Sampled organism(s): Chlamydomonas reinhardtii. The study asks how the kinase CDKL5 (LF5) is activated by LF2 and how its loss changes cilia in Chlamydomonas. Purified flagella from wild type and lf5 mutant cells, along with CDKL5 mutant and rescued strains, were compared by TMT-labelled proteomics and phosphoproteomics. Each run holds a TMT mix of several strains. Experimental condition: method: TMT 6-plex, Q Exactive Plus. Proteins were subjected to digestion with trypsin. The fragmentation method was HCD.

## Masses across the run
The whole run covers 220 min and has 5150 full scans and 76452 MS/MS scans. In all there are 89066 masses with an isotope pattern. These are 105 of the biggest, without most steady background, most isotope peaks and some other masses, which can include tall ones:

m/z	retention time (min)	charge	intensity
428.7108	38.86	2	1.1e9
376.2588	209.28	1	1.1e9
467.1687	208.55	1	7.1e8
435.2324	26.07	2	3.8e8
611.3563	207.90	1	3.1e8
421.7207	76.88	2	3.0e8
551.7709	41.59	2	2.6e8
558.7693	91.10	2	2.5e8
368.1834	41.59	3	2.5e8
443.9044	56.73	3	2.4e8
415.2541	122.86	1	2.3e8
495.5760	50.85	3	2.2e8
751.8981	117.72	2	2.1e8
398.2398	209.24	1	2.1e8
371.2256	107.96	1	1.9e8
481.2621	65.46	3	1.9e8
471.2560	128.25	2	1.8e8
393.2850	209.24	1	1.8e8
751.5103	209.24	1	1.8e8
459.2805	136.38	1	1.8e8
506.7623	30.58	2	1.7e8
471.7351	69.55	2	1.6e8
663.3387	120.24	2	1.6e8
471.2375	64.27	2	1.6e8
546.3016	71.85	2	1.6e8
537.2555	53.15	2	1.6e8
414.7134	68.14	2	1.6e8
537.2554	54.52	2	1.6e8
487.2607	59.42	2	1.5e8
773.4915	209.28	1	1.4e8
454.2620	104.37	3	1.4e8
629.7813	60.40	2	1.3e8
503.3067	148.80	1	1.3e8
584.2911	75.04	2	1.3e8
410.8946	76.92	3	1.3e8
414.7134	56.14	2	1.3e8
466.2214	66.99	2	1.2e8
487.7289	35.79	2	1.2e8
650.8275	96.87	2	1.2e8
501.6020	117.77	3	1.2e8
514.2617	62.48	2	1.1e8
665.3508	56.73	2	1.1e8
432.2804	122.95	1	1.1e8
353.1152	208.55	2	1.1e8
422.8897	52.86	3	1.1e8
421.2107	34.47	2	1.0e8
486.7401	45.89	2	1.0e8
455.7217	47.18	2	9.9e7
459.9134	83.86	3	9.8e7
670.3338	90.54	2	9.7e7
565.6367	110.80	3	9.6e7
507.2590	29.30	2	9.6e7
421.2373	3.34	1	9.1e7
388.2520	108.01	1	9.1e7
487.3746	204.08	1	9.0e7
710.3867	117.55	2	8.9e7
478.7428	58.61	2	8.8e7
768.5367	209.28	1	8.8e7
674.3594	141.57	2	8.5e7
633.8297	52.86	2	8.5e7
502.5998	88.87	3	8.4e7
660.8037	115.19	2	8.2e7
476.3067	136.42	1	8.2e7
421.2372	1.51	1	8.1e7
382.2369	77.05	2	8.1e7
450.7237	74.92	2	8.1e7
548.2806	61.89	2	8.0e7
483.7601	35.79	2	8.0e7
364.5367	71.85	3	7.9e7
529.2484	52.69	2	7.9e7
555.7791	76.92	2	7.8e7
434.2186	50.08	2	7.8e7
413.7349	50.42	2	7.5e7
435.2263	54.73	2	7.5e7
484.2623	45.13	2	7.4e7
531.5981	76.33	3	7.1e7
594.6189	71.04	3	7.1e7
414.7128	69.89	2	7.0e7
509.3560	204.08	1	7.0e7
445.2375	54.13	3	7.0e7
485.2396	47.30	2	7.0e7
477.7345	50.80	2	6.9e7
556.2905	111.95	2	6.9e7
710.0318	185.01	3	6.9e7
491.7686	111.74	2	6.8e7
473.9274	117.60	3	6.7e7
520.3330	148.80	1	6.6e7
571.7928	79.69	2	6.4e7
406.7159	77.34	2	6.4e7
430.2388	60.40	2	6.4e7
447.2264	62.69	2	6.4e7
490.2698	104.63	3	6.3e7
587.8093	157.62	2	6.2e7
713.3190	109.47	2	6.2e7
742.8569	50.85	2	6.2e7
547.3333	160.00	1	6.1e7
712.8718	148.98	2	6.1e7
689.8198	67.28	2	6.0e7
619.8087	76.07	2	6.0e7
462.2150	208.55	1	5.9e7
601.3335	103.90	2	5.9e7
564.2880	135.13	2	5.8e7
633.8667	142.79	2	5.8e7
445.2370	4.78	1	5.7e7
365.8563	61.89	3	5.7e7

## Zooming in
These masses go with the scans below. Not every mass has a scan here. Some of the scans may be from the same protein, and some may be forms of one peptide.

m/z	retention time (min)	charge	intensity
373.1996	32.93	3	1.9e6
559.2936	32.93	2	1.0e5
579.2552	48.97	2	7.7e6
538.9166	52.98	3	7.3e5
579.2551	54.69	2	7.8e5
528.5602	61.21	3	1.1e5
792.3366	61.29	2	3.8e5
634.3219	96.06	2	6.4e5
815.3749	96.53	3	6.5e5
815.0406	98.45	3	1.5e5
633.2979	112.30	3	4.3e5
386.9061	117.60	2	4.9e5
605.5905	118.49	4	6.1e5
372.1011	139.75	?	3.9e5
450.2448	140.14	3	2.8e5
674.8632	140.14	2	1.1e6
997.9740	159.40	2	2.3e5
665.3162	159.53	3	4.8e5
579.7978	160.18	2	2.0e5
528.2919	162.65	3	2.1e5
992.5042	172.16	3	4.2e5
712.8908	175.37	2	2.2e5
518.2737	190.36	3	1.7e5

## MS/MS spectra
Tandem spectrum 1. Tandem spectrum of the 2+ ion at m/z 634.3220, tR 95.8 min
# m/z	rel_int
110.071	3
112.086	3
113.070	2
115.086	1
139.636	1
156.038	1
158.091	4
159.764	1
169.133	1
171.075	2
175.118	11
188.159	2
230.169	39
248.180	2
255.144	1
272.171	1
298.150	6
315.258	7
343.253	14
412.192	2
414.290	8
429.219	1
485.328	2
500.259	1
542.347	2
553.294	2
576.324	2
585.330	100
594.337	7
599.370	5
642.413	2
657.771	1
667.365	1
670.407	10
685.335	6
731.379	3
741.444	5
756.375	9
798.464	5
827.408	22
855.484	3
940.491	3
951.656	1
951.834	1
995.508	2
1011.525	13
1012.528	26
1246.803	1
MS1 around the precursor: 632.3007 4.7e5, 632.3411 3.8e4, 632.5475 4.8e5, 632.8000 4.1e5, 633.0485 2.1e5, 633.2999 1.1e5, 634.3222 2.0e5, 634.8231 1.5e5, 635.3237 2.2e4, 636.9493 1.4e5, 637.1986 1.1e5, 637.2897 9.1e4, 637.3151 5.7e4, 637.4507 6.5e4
Top candidate: [+229.1629]-LAAGGAAGGAS[+79.9663]R
Probability: 0.99
Source protein: Polycystin cation channel PKD1/PKD2 domain-containing protein (CHLRE_12g539650v5, A0A2K3D706)
Matched peaks: 585.330 precursor-H3PO4++ | 230.169 intact tag | 827.408 y11-H3PO4 | 343.253 b1 | 175.118 y1 | 670.407 b6 | 756.375 y10-H3PO4 | 414.290 b2 | 315.258 a1 | 685.335 y9-H3PO4 | 599.370 b5 | 741.444 b7 | 798.464 b8 | 158.091 y1-NH3 | 855.484 b9 | 112.086 Imm-R-NH3 | 485.328 b3 | 642.413 a6 | 542.347 b4 | 429.219 y5-H3PO4 | 500.259 y6-H3PO4

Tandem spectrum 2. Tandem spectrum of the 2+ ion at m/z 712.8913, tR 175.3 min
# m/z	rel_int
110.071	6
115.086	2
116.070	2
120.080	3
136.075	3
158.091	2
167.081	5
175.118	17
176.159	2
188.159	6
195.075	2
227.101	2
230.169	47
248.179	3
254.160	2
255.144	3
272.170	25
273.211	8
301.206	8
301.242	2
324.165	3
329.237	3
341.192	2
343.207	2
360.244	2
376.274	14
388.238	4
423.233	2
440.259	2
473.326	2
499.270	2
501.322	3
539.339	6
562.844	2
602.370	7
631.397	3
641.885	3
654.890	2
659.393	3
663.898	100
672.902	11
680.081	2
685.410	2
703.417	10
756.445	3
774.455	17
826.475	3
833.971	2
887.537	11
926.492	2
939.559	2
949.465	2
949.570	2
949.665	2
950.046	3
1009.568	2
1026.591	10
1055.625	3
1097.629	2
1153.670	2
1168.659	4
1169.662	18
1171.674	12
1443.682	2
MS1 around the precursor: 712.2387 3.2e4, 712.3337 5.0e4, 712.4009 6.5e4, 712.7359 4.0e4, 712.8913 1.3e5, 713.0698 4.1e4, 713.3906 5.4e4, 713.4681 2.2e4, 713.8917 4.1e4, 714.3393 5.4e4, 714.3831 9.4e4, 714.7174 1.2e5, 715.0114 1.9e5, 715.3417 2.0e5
Top candidate: [+229.1629]-ASLTTALVS[+79.9663]PR
Probability: 0.99
Source protein: Uncharacterized protein (CHLRE_03g149550v5, A0A2K3DVM8)
Matched peaks: 663.898 precursor-H3PO4++ | 230.169 intact tag | 272.170 y2 | 774.455 b6 | 175.118 y1 | 887.537 b7 | 703.417 b5 | 1026.591 y10-H3PO4 | 273.211 a1 | 301.206 b1 | 602.370 b4 | 388.238 b2 | 1055.625 b9-H3PO4 | 826.475 y8-H3PO4 | 501.322 b3 | 255.144 y2-NH3 | 756.445 b6-H2O | 341.192 y3-H3PO4 | 440.259 y4-H3PO4 | 254.160 y2-H2O | 473.326 a3 | 158.091 y1-NH3 | 685.410 b5-H2O | 939.559 y9-H3PO4 | 360.244 a2

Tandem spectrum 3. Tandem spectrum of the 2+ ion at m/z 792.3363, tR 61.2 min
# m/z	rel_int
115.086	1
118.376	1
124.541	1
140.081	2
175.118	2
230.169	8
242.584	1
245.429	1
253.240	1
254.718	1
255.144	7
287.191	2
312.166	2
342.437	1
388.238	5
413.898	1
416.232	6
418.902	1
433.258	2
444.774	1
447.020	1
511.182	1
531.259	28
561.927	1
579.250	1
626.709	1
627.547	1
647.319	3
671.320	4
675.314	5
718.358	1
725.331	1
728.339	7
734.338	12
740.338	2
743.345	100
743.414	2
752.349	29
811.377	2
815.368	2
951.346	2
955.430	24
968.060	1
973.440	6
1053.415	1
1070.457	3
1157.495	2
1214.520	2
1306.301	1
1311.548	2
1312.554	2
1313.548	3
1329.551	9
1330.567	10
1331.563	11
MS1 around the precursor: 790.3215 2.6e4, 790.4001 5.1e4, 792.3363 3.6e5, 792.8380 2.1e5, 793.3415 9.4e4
Top candidate: [+229.1629]-GEDGSAS[+79.9663]GGGGGGGPR
Probability: 0.98
Source protein: Polycystin cation channel PKD1/PKD2 domain-containing protein (CHLRE_12g539650v5, A0A2K3D706)
Matched peaks: 743.345 precursor-H3PO4++ | 531.259 b3 | 955.430 y13-H3PO4 | 230.169 intact tag | 728.339 b6-H2O | 255.144 y2-NH3 | 416.232 b2 | 388.238 a2 | 675.314 b5 | 671.320 y9 | 1070.457 y14-H3PO4 | 647.319 a5 | 175.118 y1 | 287.191 b1 | 1157.495 b13-H3PO4 | 740.338 y10-H3PO4 | 811.377 y11-H3PO4 | 312.166 y3-NH3 | 815.368 b7-H3PO4 | 1214.520 b14-H3PO4 | 1053.415 y13

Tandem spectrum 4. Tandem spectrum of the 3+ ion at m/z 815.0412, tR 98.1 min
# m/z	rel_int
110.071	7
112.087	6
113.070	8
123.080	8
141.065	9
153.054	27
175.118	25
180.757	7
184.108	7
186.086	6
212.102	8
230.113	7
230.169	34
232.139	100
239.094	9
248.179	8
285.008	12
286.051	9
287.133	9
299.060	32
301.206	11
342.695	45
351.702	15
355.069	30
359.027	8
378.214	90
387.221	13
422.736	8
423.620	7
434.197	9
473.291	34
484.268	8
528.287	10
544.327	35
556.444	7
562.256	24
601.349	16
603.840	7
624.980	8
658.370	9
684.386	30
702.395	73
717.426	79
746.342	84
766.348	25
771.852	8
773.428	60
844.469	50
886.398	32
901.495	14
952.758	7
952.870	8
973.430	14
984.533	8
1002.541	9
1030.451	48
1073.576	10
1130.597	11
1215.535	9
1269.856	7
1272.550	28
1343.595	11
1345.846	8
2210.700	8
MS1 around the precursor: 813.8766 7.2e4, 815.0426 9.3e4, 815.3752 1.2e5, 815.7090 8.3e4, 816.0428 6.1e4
Top candidate: [+229.1629]-AATAGTAAGTAGGQGS[+79.9663]ASPSGASN[+0.9840]GR
Probability: 0.90
Source protein: Uncharacterized protein (CHLRE_03g149550v5, A0A2K3DVM8)
Matched peaks: 232.139 y2 | 746.342 y8 | 702.395 b6 | 773.428 b7 | 844.469 b8 | 1030.451 y12-H3PO4 | 544.327 b4 | 473.291 b3 | 230.169 intact tag | 886.398 y10-H2O | 684.386 b6-H2O | 1272.550 y15-H3PO4 | 175.118 y1 | 562.256 y6 | 601.349 b5 | 973.430 y11-H3PO4 | 901.495 b9 | 301.206 b1 | 1343.595 y16-H3PO4 | 1130.597 b12 | 1073.576 b11 | 1002.541 b10 | 434.197 y4 | 1215.535 y14-H3PO4 | 287.133 GTAG internal | 984.533 b10-H2O | 212.102 TAG-H2O internal | 230.113 TAG internal | 112.087 Imm-R-NH3 | 186.086 GQ internal

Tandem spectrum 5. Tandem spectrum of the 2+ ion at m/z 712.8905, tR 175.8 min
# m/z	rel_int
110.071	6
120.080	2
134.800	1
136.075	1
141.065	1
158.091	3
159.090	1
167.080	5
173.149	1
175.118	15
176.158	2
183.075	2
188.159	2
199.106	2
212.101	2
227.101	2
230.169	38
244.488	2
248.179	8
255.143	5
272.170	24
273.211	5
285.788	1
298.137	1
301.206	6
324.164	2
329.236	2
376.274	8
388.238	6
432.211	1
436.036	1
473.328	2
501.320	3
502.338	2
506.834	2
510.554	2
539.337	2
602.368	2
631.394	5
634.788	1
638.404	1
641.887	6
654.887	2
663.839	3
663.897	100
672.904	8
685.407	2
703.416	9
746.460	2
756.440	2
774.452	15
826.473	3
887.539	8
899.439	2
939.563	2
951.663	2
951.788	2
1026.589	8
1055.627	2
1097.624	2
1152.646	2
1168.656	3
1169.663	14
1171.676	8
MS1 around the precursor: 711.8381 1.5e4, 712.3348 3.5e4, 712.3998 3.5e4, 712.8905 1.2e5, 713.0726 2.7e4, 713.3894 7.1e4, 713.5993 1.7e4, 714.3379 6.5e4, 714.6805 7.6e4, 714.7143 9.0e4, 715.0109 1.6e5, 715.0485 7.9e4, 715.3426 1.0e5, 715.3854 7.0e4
Same precursor as scan 2. Recurring here: scan 2's b2, b3, b4, b5, b6, b7, y1 and y2.
Top candidate: [+229.1629]-ASLTTALVS[+79.9663]PR
Probability: 0.99
Source protein: Uncharacterized protein (CHLRE_03g149550v5, A0A2K3DVM8)
Matched peaks: 663.897 precursor-H3PO4++ | 230.169 intact tag | 272.170 y2 | 774.452 b6 | 175.118 y1 | 703.416 b5 | 1026.589 y10-H3PO4 | 887.539 b7 | 388.238 b2 | 301.206 b1 | 273.211 a1 | 255.143 y2-NH3 | 826.473 y8-H3PO4 | 158.091 y1-NH3 | 501.320 b3 | 602.368 b4 | 1055.627 b9-H3PO4 | 473.328 a3 | 685.407 b5-H2O | 746.460 a6 | 939.563 y9-H3PO4 | 756.440 b6-H2O

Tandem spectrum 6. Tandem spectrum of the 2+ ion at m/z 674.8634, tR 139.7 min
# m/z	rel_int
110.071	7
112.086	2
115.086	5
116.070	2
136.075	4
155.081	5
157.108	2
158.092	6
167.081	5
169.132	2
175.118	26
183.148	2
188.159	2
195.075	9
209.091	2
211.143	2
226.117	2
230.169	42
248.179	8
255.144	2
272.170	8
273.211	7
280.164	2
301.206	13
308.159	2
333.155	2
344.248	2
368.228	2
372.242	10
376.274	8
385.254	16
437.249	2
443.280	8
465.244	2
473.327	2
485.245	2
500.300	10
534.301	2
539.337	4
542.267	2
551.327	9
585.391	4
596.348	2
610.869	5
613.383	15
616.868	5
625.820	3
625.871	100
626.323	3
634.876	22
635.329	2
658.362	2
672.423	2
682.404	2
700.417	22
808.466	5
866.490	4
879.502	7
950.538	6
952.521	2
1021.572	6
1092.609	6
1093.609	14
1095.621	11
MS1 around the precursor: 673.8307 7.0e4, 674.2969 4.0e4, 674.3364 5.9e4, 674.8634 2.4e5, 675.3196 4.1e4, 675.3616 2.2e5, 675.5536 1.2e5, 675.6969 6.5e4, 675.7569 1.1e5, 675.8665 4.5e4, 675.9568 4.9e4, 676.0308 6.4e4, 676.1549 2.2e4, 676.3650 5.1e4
Top candidate: [+229.1629]-AAAGLSPS[+79.9663]PIR
Probability: 0.98
Source protein: Polycystin cation channel PKD1/PKD2 domain-containing protein (CHLRE_12g539650v5, A0A2K3D706)
Matched peaks: 625.871 precursor-H3PO4++ | 230.169 intact tag | 175.118 y1 | 700.417 b6 | 385.254 y3 | 613.383 b5 | 301.206 b1 | 500.300 b4 | 372.242 b2 | 551.327 y5-H3PO4 | 443.280 b3 | 879.502 y9-H3PO4 | 273.211 a1 | 158.092 y1-NH3 | 950.538 y10-H3PO4 | 808.466 y8-H3PO4 | 866.490 b8-H3PO4 | 585.391 a5 | 368.228 y3-NH3 | 682.404 b6-H2O | 211.143 PI internal | 672.423 a6 | 157.108 y1-H2O | 112.086 Imm-R-NH3 | 344.248 a2 | 183.148 PI-CO internal

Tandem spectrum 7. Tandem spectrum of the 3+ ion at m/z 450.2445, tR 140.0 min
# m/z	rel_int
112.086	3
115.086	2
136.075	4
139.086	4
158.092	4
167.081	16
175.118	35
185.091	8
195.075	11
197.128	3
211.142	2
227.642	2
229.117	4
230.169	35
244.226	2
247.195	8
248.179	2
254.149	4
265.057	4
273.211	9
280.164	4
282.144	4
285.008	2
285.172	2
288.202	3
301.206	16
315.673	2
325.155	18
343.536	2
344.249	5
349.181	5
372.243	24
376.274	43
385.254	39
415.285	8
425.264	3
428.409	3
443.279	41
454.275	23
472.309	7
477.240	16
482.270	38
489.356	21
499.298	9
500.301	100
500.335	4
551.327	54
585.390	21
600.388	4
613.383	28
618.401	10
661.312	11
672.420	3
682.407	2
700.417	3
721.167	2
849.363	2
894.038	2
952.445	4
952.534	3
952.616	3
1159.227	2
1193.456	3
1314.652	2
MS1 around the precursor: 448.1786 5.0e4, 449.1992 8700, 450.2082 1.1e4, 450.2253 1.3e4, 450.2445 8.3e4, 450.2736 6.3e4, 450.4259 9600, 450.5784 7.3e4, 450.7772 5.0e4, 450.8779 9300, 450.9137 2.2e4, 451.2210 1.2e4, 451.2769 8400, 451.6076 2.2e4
The same neutral mass as scan 6, at another charge and at about the same time. Shared peaks include scan 6's b1, b2, b3, b4, b5, b6, y1 and y3.
Top candidate: [+229.1629]-AAAGLSPS[+79.9663]PIR
Probability: 0.99
Source protein: Polycystin cation channel PKD1/PKD2 domain-containing protein (CHLRE_12g539650v5, A0A2K3D706)
Matched peaks: 500.301 b4 | 551.327 y5-H3PO4 | 443.279 b3 | 385.254 y3 | 175.118 y1 | 230.169 intact tag | 613.383 b5 | 372.243 b2 | 454.275 y4-H3PO4 | 585.390 a5 | 325.155 y5++ | 301.206 b1 | 167.081 SP-H2O internal | 273.211 a1 | 185.091 SP internal | 415.285 a3 | 472.309 a4 | 344.249 a2 | 265.057 PS[+79.9663] internal | 158.092 y1-NH3 | 288.202 y2 | 425.264 b3-H2O | 700.417 b6 | 672.420 a6 | 112.086 Imm-R-NH3 | 682.407 b6-H2O | 227.642 y4-H3PO4++ | 211.142 PI internal

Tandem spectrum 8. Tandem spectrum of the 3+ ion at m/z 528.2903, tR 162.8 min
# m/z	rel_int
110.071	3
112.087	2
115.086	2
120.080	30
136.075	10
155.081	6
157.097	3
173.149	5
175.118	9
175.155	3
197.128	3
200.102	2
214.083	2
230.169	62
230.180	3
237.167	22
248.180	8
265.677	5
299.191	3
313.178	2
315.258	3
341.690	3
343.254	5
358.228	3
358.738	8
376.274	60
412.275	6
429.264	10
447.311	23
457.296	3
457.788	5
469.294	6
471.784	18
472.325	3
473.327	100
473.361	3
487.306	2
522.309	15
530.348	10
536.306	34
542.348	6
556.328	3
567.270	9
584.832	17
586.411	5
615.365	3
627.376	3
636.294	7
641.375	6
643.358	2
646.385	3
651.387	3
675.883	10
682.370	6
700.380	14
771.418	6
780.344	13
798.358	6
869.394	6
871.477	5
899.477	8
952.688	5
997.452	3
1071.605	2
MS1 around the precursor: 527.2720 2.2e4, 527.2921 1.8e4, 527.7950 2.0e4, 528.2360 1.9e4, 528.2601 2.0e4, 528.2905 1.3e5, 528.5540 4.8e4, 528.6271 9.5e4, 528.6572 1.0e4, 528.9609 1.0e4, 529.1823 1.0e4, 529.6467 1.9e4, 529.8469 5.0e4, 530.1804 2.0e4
Top candidate: [+229.1629]-S[+79.9663]LGSSGAQLPK[+229.1629]
Probability: 0.98
Source protein: Polycystin cation channel PKD1/PKD2 domain-containing protein (CHLRE_12g539650v5, A0A2K3D706)
Matched peaks: 473.327 y2 | 230.169 intact tag | 376.274 y1 | 237.167 y2++ | 700.380 b6-H3PO4 | 780.344 b6-H2O | 567.270 b3 | 899.477 b8-H3PO4 | 636.294 b4-H2O | 798.358 b6 | 771.418 b7-H3PO4 | 412.275 b2-H3PO4 | 869.394 b7 | 469.294 b3-H3PO4 | 586.411 y3 | 997.452 b8 | 556.328 b4-H3PO4 | 200.102 AQ internal | 643.358 b5-H3PO4

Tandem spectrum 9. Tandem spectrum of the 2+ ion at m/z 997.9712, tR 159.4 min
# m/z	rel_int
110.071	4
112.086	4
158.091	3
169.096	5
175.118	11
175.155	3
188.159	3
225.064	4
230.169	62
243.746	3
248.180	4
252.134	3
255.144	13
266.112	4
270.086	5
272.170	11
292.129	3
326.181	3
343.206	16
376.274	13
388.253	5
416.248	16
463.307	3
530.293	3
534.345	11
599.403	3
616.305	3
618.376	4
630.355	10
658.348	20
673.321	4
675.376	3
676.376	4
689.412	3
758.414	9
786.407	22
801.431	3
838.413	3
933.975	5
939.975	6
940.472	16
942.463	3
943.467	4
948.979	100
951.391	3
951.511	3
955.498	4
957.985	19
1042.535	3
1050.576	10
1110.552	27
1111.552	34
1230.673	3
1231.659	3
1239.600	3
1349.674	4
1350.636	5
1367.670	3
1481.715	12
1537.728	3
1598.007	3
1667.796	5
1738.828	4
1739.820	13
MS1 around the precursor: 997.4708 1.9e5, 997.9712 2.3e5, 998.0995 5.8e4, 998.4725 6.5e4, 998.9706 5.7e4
Top candidate: [+229.1629]-WNQQPAS[+79.9663]LSGSGEAPR as its M+1 isotope
Probability: 0.65
Runners-up: [+229.1629]-WNQQPASLS[+79.9663]GSGEAPR as its M+1 isotope (0.35)
Too few site-determining ions to place the modification firmly.
Source protein: Uncharacterized protein (CHLRE_03g149550v5, A0A2K3DVM8)
Matched peaks (first sequence): 230.169 intact tag | 1111.552 y12-H3PO4 iso1 | 1110.552 y12-H3PO4 | 786.407 b4 | 658.348 b3 | 416.248 b1 | 343.206 y3 | 255.144 y2-NH3 | 175.118 y1 | 272.170 y2 | 630.355 a3 | 758.414 a4 | 388.253 a1 | 673.321 y7 | 112.086 Imm-R-NH3 | 943.467 y10-H3PO4 iso1 | 530.293 b2 | 616.305 y6 | 158.091 y1-NH3 | 326.181 y3-NH3 | 942.463 y10-H3PO4

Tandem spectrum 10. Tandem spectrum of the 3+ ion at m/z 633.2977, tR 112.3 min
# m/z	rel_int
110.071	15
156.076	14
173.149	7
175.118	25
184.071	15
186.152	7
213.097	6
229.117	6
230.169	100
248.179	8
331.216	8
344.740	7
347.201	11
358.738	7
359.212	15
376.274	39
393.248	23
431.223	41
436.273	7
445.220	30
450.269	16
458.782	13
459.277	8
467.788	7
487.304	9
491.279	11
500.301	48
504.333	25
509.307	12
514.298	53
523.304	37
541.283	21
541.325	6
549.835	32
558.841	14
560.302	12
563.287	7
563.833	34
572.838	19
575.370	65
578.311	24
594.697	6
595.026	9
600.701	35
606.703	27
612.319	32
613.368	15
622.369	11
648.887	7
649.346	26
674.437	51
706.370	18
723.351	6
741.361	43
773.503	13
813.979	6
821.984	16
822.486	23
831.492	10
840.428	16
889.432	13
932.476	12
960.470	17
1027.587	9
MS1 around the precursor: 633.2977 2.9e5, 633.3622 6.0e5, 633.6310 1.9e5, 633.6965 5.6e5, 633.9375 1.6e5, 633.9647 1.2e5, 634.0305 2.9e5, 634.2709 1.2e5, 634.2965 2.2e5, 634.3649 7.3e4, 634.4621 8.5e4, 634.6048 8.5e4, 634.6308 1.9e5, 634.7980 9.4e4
Top candidate: [+229.1629]-GFGSAGGS[+79.9663]GAVEAGHTAR
Probability: 0.99
Source protein: Polycystin cation channel PKD1/PKD2 domain-containing protein (CHLRE_12g539650v5, A0A2K3D706)
Matched peaks: 230.169 intact tag | 741.361 y7 | 612.319 y6 | 649.346 b5 | 175.118 y1 | 578.311 b4 | 541.283 y5 | 706.370 b6 | 960.470 b10-H3PO4 | 840.428 y8 | 110.071 Imm-H | 889.432 b9-H3PO4 | 560.302 b4-H2O | 347.201 y3 | 491.279 b3 | 723.351 y7-H2O

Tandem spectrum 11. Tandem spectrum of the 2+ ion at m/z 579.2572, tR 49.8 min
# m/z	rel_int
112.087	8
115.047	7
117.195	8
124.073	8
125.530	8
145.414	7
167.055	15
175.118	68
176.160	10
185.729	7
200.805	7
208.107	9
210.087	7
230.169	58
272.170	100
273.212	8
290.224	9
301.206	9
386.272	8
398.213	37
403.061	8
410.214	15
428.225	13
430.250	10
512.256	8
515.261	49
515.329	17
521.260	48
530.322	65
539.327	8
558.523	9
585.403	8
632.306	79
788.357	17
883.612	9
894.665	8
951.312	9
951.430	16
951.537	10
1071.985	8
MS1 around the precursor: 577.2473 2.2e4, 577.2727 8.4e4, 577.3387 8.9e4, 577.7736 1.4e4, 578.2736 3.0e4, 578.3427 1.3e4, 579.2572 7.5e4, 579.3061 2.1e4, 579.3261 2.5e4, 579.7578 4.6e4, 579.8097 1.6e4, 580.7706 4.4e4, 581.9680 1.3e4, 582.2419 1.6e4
Top candidate: [+229.1629]-AESDSS[+79.9663]PR
Probability: 0.95
Source protein: Uncharacterized protein (CHLRE_03g149550v5, A0A2K3DVM8)
Matched peaks: 272.170 y2 | 632.306 b4 | 175.118 y1 | 230.169 intact tag | 788.357 b6-H3PO4 | 428.225 y4-H3PO4 | 430.250 b2 | 301.206 b1 | 273.212 a1 | 112.087 Imm-R-NH3

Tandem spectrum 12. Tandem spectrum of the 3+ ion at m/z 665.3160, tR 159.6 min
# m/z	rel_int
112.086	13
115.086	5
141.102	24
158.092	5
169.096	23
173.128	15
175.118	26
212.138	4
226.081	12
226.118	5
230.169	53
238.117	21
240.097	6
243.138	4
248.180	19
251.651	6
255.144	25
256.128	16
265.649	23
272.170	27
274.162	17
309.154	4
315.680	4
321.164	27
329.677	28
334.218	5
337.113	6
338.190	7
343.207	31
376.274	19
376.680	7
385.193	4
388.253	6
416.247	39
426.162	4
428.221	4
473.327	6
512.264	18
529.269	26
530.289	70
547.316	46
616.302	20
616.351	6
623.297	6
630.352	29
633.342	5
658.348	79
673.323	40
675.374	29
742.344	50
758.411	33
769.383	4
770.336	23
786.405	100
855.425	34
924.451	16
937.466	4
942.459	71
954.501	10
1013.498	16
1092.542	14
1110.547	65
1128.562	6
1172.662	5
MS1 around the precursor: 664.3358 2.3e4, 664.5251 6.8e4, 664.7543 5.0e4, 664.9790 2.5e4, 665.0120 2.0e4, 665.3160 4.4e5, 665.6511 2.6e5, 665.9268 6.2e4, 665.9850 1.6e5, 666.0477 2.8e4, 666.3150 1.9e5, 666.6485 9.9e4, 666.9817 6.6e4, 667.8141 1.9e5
Top candidate: [+229.1629]-WNQQPASLS[+79.9663]GSGEAPR
Probability: 0.98
Source protein: Uncharacterized protein (CHLRE_03g149550v5, A0A2K3DVM8)
Matched peaks: 786.405 b4 | 658.348 b3 | 942.459 y10-H3PO4 | 530.289 b2 | 1110.547 y12-H3PO4 | 230.169 intact tag | 742.344 y8-H3PO4 | 673.323 y7 | 416.247 b1 | 855.425 y9-H3PO4 | 758.411 a4 | 343.207 y3 | 630.352 a3 | 272.170 y2 | 529.269 y5 | 175.118 y1 | 255.144 y2-NH3 | 141.102 PA-CO internal | 169.096 PA internal | 238.117 PAS-H2O internal | 616.302 y6 | 256.128 PAS internal | 1013.498 y11-H3PO4 | 112.086 Imm-R-NH3 | 954.501 b6 | 388.253 a1 | 226.118 QP internal | 158.092 y1-NH3 | 428.221 y9-H3PO4++ | 769.383 b4-NH3 | 937.466 b6-NH3

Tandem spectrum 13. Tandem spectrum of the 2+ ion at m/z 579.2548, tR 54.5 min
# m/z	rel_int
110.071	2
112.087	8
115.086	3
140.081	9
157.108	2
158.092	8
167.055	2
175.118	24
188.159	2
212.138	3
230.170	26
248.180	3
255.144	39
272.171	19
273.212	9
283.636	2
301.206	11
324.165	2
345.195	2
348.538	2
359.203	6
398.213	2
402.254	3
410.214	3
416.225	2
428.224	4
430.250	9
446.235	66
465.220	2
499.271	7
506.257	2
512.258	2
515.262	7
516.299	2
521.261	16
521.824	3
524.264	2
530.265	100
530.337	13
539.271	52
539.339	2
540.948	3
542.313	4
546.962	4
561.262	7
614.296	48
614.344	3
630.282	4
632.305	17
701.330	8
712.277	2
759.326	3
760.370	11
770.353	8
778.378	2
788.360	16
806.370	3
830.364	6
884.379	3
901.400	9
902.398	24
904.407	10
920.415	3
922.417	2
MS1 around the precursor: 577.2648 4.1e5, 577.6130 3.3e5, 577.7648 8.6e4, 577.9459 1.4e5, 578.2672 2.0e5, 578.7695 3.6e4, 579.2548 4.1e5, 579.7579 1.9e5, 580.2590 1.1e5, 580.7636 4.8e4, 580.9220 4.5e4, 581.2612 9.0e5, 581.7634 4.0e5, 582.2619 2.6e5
The same precursor as scan 11, but 5 min later. A modification may sit on another residue here, which would move the fragments between the two sites. The peaks in common include that scan's b1, b2, y1 and y2.
Top candidate: [+229.1629]-AES[+79.9663]DSSPR
Probability: 0.99
Source protein: Uncharacterized protein (CHLRE_03g149550v5, A0A2K3DVM8)
Matched peaks: 530.265 precursor-H3PO4++ | 446.235 y4 | 614.296 b4-H3PO4 | 255.144 y2-NH3 | 230.170 intact tag | 175.118 y1 | 272.171 y2 | 788.360 b6-H3PO4 | 301.206 b1 | 430.250 b2 | 273.212 a1 | 701.330 b5-H3PO4 | 158.092 y1-NH3 | 112.087 Imm-R-NH3 | 499.271 b3-H3PO4 | 561.262 y5 | 359.203 y3 | 630.282 y6-H3PO4 | 428.224 y4-H2O | 759.326 y7-H3PO4 | 402.254 a2 | 712.277 b4 | 157.108 y1-H2O

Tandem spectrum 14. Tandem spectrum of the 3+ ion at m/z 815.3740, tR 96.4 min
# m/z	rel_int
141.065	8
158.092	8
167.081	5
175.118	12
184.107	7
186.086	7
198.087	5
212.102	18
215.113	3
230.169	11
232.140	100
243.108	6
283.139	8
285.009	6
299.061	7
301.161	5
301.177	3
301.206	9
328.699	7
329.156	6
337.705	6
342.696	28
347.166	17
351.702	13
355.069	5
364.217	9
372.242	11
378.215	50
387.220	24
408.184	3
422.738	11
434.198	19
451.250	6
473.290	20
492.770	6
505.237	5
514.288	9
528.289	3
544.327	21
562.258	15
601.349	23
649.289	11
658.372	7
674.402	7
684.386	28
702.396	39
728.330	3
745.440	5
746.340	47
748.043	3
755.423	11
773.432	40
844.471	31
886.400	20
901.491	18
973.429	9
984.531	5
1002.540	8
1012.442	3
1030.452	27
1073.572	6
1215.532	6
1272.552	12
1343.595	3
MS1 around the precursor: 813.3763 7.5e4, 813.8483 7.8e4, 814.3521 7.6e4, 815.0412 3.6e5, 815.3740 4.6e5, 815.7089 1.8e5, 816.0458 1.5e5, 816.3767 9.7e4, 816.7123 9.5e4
Top candidate: [+229.1629]-AATAGTAAGTAGGQGS[+79.9663]ASPSGASN[+0.9840]GR as its M+1 isotope
Probability: 0.90
Source protein: Uncharacterized protein (CHLRE_03g149550v5, A0A2K3DVM8)
Matched peaks: 232.140 y2 | 746.340 y8 | 773.432 b7 | 702.396 b6 | 844.471 b8 | 684.386 b6-H2O | 1030.452 y12-H3PO4 | 601.349 b5 | 544.327 b4 | 886.400 y10-H2O | 473.290 b3 | 434.198 y4 | 901.491 b9 | 347.166 y3 | 562.258 y6 | 175.118 y1 | 1272.552 y15-H3PO4 | 230.169 intact tag | 755.423 b7-H2O | 649.289 y7 | 372.242 b2 | 301.206 b1 | 973.429 y11-H3PO4 | 1002.540 b10 | 158.092 y1-NH3 | 186.086 GQ internal | 674.402 a6 | 1215.532 y14-H3PO4 | 1073.572 b11 | 329.156 y3-H2O | 243.108 GGQ internal | 984.531 b10-H2O | 505.237 y5 | 745.440 a7 | 408.184 y9-H2O++ | 1343.595 y16-H3PO4 | 728.330 y8-H2O | 215.113 y2-NH3

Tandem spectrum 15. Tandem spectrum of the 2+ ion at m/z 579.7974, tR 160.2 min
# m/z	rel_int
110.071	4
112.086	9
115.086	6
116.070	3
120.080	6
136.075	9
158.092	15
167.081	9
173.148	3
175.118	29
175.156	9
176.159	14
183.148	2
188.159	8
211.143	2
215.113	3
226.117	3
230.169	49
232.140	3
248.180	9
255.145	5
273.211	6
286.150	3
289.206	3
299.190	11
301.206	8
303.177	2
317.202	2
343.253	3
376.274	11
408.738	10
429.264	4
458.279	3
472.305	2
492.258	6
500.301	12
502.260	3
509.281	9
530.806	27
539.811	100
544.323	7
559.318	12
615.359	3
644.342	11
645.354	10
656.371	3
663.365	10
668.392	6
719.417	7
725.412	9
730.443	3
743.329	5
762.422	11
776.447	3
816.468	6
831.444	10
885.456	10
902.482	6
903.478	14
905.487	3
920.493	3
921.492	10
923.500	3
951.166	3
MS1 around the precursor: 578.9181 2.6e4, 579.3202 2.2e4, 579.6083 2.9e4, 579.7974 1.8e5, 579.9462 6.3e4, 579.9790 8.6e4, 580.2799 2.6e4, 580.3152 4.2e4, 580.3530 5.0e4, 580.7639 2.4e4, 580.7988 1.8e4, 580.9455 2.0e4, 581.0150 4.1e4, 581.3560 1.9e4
Top candidate: [+229.1629]-S[+79.9663]FAAGLAGR
Probability: 0.99
Source protein: Polycystin cation channel PKD1/PKD2 domain-containing protein (CHLRE_12g539650v5, A0A2K3D706)
Matched peaks: 230.169 intact tag | 175.118 y1 | 530.806 precursor-H3PO4++ | 158.092 y1-NH3 | 762.422 y8 | 645.354 b5-H3PO4 | 112.086 Imm-R-NH3 | 544.323 y6 | 120.080 Imm-F | 743.329 b5 | 215.113 y2-NH3 | 232.140 y2 | 615.359 y7 | 286.150 y3-NH3 | 303.177 y3

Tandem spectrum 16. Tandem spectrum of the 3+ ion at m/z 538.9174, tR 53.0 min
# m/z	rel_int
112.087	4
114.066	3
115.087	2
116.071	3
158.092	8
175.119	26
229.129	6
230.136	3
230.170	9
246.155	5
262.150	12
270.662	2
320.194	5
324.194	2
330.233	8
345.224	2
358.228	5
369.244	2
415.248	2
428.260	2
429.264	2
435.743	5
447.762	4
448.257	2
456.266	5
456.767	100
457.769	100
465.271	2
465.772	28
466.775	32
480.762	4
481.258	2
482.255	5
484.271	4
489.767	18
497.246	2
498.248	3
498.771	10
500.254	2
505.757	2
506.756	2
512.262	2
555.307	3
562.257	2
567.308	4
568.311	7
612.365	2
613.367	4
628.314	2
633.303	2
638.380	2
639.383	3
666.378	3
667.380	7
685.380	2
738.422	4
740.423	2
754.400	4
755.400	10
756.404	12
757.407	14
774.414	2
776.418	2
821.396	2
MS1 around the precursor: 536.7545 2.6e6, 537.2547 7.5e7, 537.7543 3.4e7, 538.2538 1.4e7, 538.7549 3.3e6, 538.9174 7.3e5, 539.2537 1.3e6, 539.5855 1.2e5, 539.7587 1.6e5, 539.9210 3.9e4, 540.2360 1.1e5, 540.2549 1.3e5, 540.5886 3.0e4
Top candidate: [+229.1629]-RPSS[+79.9663]ASSAGQDSR
Probability: 0.50
Runners-up: [+229.1629]-RPS[+79.9663]SASSAGQDSR (0.20); [+229.1629]-RPSSASS[+79.9663]AGQDSR (0.10); [+229.1629]-RPSSAS[+79.9663]SAGQDSR (0.10)
Too few site-determining ions to place the modification firmly.
Source protein: Polycystin cation channel PKD1/PKD2 domain-containing protein (CHLRE_12g539650v5, A0A2K3D706)
Matched peaks (first sequence): 175.119 y1 | 262.150 y2 | 230.170 intact tag | 158.092 y1-NH3 | 320.194 b4-H3PO4++ | 112.087 Imm-R-NH3 | 639.383 b4-H3PO4 | 633.303 y6 | 562.257 y5 | 628.314 b11-H3PO4++

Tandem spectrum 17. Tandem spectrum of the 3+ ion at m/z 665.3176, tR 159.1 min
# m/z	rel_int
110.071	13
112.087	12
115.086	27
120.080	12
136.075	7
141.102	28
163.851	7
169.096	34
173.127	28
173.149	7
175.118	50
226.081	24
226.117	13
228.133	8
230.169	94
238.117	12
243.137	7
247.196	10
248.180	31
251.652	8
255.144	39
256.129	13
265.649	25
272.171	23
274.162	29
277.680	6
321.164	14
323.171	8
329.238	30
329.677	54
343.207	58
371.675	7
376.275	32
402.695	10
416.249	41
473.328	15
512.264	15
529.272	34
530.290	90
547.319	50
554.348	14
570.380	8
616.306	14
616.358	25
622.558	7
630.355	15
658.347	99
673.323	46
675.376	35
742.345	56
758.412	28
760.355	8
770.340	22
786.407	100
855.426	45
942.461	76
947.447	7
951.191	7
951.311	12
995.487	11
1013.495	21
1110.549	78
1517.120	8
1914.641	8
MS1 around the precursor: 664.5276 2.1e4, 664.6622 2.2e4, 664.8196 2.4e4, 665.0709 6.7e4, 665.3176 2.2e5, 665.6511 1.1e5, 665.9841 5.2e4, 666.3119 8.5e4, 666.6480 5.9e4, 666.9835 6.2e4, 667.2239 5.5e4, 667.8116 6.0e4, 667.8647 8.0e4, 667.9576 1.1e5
Same precursor as scan 12. The peaks in common include scan 12's b3, b4, y1, y2, y3, y5, y6 and y7.
Top candidate: [+229.1629]-WNQQPASLS[+79.9663]GSGEAPR
Probability: 0.90
Runners-up: [+229.1629]-WNQQPAS[+79.9663]LSGSGEAPR (0.10)
Too few site-determining ions to place the modification firmly.
Source protein: Uncharacterized protein (CHLRE_03g149550v5, A0A2K3DVM8)
Matched peaks (first sequence): 786.407 b4 | 658.347 b3 | 230.169 intact tag | 530.290 b2 | 1110.549 y12-H3PO4 | 942.461 y10-H3PO4 | 343.207 y3 | 742.345 y8-H3PO4 | 175.118 y1 | 673.323 y7 | 855.426 y9-H3PO4 | 416.249 b1 | 255.144 y2-NH3 | 529.272 y5 | 169.096 PA internal | 141.102 PA-CO internal | 758.412 a4 | 272.171 y2 | 1013.495 y11-H3PO4 | 630.355 a3 | 616.306 y6 | 256.129 PAS internal | 226.117 QP internal | 238.117 PAS-H2O internal | 112.087 Imm-R-NH3 | 371.675 y8-H3PO4++

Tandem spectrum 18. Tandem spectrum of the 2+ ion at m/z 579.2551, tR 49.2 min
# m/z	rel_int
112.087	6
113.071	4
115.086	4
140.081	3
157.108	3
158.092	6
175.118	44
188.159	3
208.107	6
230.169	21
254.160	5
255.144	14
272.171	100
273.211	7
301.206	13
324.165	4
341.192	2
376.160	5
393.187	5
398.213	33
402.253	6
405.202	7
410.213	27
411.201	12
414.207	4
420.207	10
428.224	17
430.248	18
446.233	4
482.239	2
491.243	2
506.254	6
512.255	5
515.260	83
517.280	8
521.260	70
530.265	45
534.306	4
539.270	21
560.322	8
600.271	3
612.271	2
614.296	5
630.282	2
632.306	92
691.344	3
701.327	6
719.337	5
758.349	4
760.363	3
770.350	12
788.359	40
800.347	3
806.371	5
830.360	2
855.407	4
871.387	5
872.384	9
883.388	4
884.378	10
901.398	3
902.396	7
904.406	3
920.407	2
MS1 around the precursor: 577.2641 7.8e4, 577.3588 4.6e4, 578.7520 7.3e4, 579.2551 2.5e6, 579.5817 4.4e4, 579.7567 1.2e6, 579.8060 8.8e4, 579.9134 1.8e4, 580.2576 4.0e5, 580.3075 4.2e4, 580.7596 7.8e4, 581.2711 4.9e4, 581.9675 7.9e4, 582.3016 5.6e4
The same precursor as scan 13, but 5 min earlier. A modification may sit on another residue here, which would move the fragments between the two sites. Shared peaks include scan 13's b1, b2, y1 and y2.
Top candidate: [+229.1629]-AESDSS[+79.9663]PR
Probability: 0.99
Source protein: Uncharacterized protein (CHLRE_03g149550v5, A0A2K3DVM8)
Matched peaks: 272.171 y2 | 632.306 b4 | 530.265 precursor-H3PO4++ | 175.118 y1 | 788.359 b6-H3PO4 | 230.169 intact tag | 430.248 b2 | 428.224 y4-H3PO4 | 255.144 y2-NH3 | 301.206 b1 | 517.280 b3 | 273.211 a1 | 158.092 y1-NH3 | 701.327 b5-H2O | 402.253 a2 | 112.087 Imm-R-NH3 | 719.337 b5 | 254.160 y2-H2O | 614.296 b4-H2O | 691.344 a5 | 157.108 y1-H2O | 630.282 y6-H3PO4 | 341.192 y3-H3PO4

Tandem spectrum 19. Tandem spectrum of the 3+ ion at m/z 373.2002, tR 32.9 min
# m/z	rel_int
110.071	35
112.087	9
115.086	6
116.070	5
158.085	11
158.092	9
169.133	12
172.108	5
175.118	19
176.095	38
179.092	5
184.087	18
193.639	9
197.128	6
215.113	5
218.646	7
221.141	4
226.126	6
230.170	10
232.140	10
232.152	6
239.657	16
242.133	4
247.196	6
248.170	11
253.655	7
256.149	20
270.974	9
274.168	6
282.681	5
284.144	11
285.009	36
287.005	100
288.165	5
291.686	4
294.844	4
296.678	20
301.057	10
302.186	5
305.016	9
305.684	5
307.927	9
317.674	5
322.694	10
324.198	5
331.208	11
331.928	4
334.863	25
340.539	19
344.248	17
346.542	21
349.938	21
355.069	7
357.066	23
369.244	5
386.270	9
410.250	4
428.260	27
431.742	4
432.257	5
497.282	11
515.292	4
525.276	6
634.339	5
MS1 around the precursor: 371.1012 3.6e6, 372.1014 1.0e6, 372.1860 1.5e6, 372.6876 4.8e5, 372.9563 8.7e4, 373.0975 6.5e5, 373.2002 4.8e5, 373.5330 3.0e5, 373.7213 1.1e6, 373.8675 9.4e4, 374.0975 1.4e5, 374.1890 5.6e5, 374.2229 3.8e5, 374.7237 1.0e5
Top candidate: [+229.1629]-RHS[+79.9663]PVGR
Probability: 0.99
Source protein: Uncharacterized protein (CHLRE_03g149550v5, A0A2K3DVM8)
Matched peaks: 110.071 Imm-H | 428.260 y4 | 296.678 b3-H3PO4++ | 340.539 precursor-H3PO4+++ | 175.118 y1 | 497.282 y5-H3PO4 | 331.208 y3 | 232.140 y2 | 230.170 intact tag | 386.270 b1 | 158.092 y1-NH3 | 193.639 b1++ | 112.087 Imm-R-NH3 | 253.655 b2-NH3++ | 317.674 y6-H3PO4++ | 215.113 y2-NH3 | 634.339 y6-H3PO4 | 410.250 y4-H2O

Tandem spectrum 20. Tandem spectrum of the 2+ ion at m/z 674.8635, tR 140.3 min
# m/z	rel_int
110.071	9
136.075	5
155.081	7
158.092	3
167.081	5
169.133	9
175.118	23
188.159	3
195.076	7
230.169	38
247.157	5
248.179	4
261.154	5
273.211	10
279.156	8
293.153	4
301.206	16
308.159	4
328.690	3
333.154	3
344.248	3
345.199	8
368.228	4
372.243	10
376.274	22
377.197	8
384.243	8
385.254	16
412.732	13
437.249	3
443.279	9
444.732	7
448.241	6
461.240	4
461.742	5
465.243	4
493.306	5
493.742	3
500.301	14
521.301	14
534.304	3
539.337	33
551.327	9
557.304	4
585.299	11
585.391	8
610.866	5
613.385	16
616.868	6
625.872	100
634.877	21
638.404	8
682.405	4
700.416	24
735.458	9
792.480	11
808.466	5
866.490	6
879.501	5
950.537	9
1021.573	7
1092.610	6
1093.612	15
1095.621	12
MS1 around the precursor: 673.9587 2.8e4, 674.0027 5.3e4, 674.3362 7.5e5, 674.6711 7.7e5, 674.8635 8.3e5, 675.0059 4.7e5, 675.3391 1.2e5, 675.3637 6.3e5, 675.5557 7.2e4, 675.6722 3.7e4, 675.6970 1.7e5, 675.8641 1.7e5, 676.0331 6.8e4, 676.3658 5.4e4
The same precursor as scan 6. Shared peaks include scan 6's b1, b2, b3, b4, b5, b6, y1 and y3.
Top candidate: [+229.1629]-AAAGLSPS[+79.9663]PIR
Probability: 0.98
Source protein: Polycystin cation channel PKD1/PKD2 domain-containing protein (CHLRE_12g539650v5, A0A2K3D706)
Matched peaks: 625.872 precursor-H3PO4++ | 230.169 intact tag | 700.416 b6 | 175.118 y1 | 385.254 y3 | 613.385 b5 | 301.206 b1 | 500.301 b4 | 273.211 a1 | 372.243 b2 | 551.327 y5-H3PO4 | 443.279 b3 | 950.537 y10-H3PO4 | 585.391 a5 | 866.490 b8-H3PO4 | 808.466 y8-H3PO4 | 879.501 y9-H3PO4 | 682.405 b6-H2O | 368.228 y3-NH3 | 344.248 a2 | 158.092 y1-NH3

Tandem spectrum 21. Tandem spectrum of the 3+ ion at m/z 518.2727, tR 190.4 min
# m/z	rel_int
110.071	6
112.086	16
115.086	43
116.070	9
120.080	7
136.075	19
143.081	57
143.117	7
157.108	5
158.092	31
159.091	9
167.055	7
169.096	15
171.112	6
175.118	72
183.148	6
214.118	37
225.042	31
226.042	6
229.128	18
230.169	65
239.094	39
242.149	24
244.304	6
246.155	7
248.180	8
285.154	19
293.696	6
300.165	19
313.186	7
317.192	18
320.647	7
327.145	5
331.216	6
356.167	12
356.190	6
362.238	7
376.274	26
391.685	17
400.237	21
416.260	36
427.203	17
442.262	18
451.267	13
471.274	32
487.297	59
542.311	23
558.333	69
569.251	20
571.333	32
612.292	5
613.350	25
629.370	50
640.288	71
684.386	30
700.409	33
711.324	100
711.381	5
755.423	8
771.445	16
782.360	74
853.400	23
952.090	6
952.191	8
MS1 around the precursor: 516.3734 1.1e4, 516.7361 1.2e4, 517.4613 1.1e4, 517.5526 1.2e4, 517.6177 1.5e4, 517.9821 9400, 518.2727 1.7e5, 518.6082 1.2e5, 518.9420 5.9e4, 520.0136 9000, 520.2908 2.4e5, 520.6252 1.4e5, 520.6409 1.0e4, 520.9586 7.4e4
Top candidate: [+229.1629]-TS[+79.9663]AAAAAAAAAVAAR
Probability: 0.98
Source protein: Polycystin cation channel PKD1/PKD2 domain-containing protein (CHLRE_12g539650v5, A0A2K3D706)
Matched peaks: 711.324 b5 | 782.360 b6 | 175.118 y1 | 640.288 b4 | 558.333 y6 | 230.169 intact tag | 487.297 y5 | 143.081 AA internal | 629.370 y7 | 115.086 AA-CO internal | 214.118 AAA internal | 416.260 y4 | 700.409 y8 | 471.274 b3-H3PO4 | 158.092 y1-NH3 | 684.386 b6-H3PO4 | 613.350 b5-H3PO4 | 242.149 AAV internal | 853.400 b7 | 542.311 b4-H3PO4 | 400.237 b2-H3PO4 | 569.251 b3 | 285.154 AAAA internal | 300.165 y3-NH3 | 229.128 y2-NH3 | 317.192 y3 | 771.445 y9 | 112.086 Imm-R-NH3 | 755.423 b7-H3PO4 | 246.155 y2 | 313.186 AAAV internal | 143.117 AV-CO internal | 171.112 AV internal | 331.216 b1 | 157.108 y1-H2O | 612.292 a4

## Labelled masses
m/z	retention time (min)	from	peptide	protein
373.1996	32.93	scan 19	[+229.1629]-RHS[+79.9663]PVGR	Uncharacterized protein (A0A2K3DVM8)
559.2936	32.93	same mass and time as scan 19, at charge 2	[+229.1629]-RHS[+79.9663]PVGR	Uncharacterized protein (A0A2K3DVM8)
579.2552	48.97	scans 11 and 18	[+229.1629]-AESDSS[+79.9663]PR	Uncharacterized protein (A0A2K3DVM8)
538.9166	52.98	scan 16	[+229.1629]-RPSS[+79.9663]ASSAGQDSR (site uncertain)	Polycystin cation channel PKD1/PKD2 domain-containing protein (A0A2K3D706)
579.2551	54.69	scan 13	[+229.1629]-AES[+79.9663]DSSPR	Uncharacterized protein (A0A2K3DVM8)
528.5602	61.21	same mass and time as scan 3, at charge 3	[+229.1629]-GEDGSAS[+79.9663]GGGGGGGPR	Polycystin cation channel PKD1/PKD2 domain-containing protein (A0A2K3D706)
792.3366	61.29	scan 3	[+229.1629]-GEDGSAS[+79.9663]GGGGGGGPR	Polycystin cation channel PKD1/PKD2 domain-containing protein (A0A2K3D706)
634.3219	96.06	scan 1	[+229.1629]-LAAGGAAGGAS[+79.9663]R	Polycystin cation channel PKD1/PKD2 domain-containing protein (A0A2K3D706)
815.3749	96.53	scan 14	[+229.1629]-AATAGTAAGTAGGQGS[+79.9663]ASPSGASN[+0.9840]GR as its M+1 isotope	Uncharacterized protein (A0A2K3DVM8)
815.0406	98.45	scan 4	[+229.1629]-AATAGTAAGTAGGQGS[+79.9663]ASPSGASN[+0.9840]GR	Uncharacterized protein (A0A2K3DVM8)
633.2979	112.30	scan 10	[+229.1629]-GFGSAGGS[+79.9663]GAVEAGHTAR	Polycystin cation channel PKD1/PKD2 domain-containing protein (A0A2K3D706)
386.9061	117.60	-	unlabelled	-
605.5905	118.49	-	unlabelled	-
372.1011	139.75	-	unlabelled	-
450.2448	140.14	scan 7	[+229.1629]-AAAGLSPS[+79.9663]PIR	Polycystin cation channel PKD1/PKD2 domain-containing protein (A0A2K3D706)
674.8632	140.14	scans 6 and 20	[+229.1629]-AAAGLSPS[+79.9663]PIR	Polycystin cation channel PKD1/PKD2 domain-containing protein (A0A2K3D706)
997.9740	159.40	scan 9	[+229.1629]-WNQQPAS[+79.9663]LSGSGEAPR as its M+1 isotope (site uncertain)	Uncharacterized protein (A0A2K3DVM8)
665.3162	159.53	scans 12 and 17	[+229.1629]-WNQQPASLS[+79.9663]GSGEAPR	Uncharacterized protein (A0A2K3DVM8)
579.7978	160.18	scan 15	[+229.1629]-S[+79.9663]FAAGLAGR	Polycystin cation channel PKD1/PKD2 domain-containing protein (A0A2K3D706)
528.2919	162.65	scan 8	[+229.1629]-S[+79.9663]LGSSGAQLPK[+229.1629]	Polycystin cation channel PKD1/PKD2 domain-containing protein (A0A2K3D706)
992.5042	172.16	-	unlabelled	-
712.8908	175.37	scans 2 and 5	[+229.1629]-ASLTTALVS[+79.9663]PR	Uncharacterized protein (A0A2K3DVM8)
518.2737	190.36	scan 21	[+229.1629]-TS[+79.9663]AAAAAAAAAVAAR	Polycystin cation channel PKD1/PKD2 domain-containing protein (A0A2K3D706)

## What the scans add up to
- Scans 1, 3, 6, 7, 8, 10, 15, 16, 20 and 21: 8 peptides of Polycystin cation channel PKD1/PKD2 domain-containing protein (CHLRE_12g539650v5, A0A2K3D706). These scans cover residues 2279-2287, 2488-2499, 3170-3187, 3495-3507, 3735-3745, 3854-3864, 3909-3924 and 4192-4206 of its 4828 residues.
- Scans 2, 4, 5, 9, 11, 12, 13, 14, 17, 18 and 19: 5 peptides of Uncharacterized protein (CHLRE_03g149550v5, A0A2K3DVM8). These scans cover residues 163-169, 225-235, 632-647 and 786-819 of its 913 residues.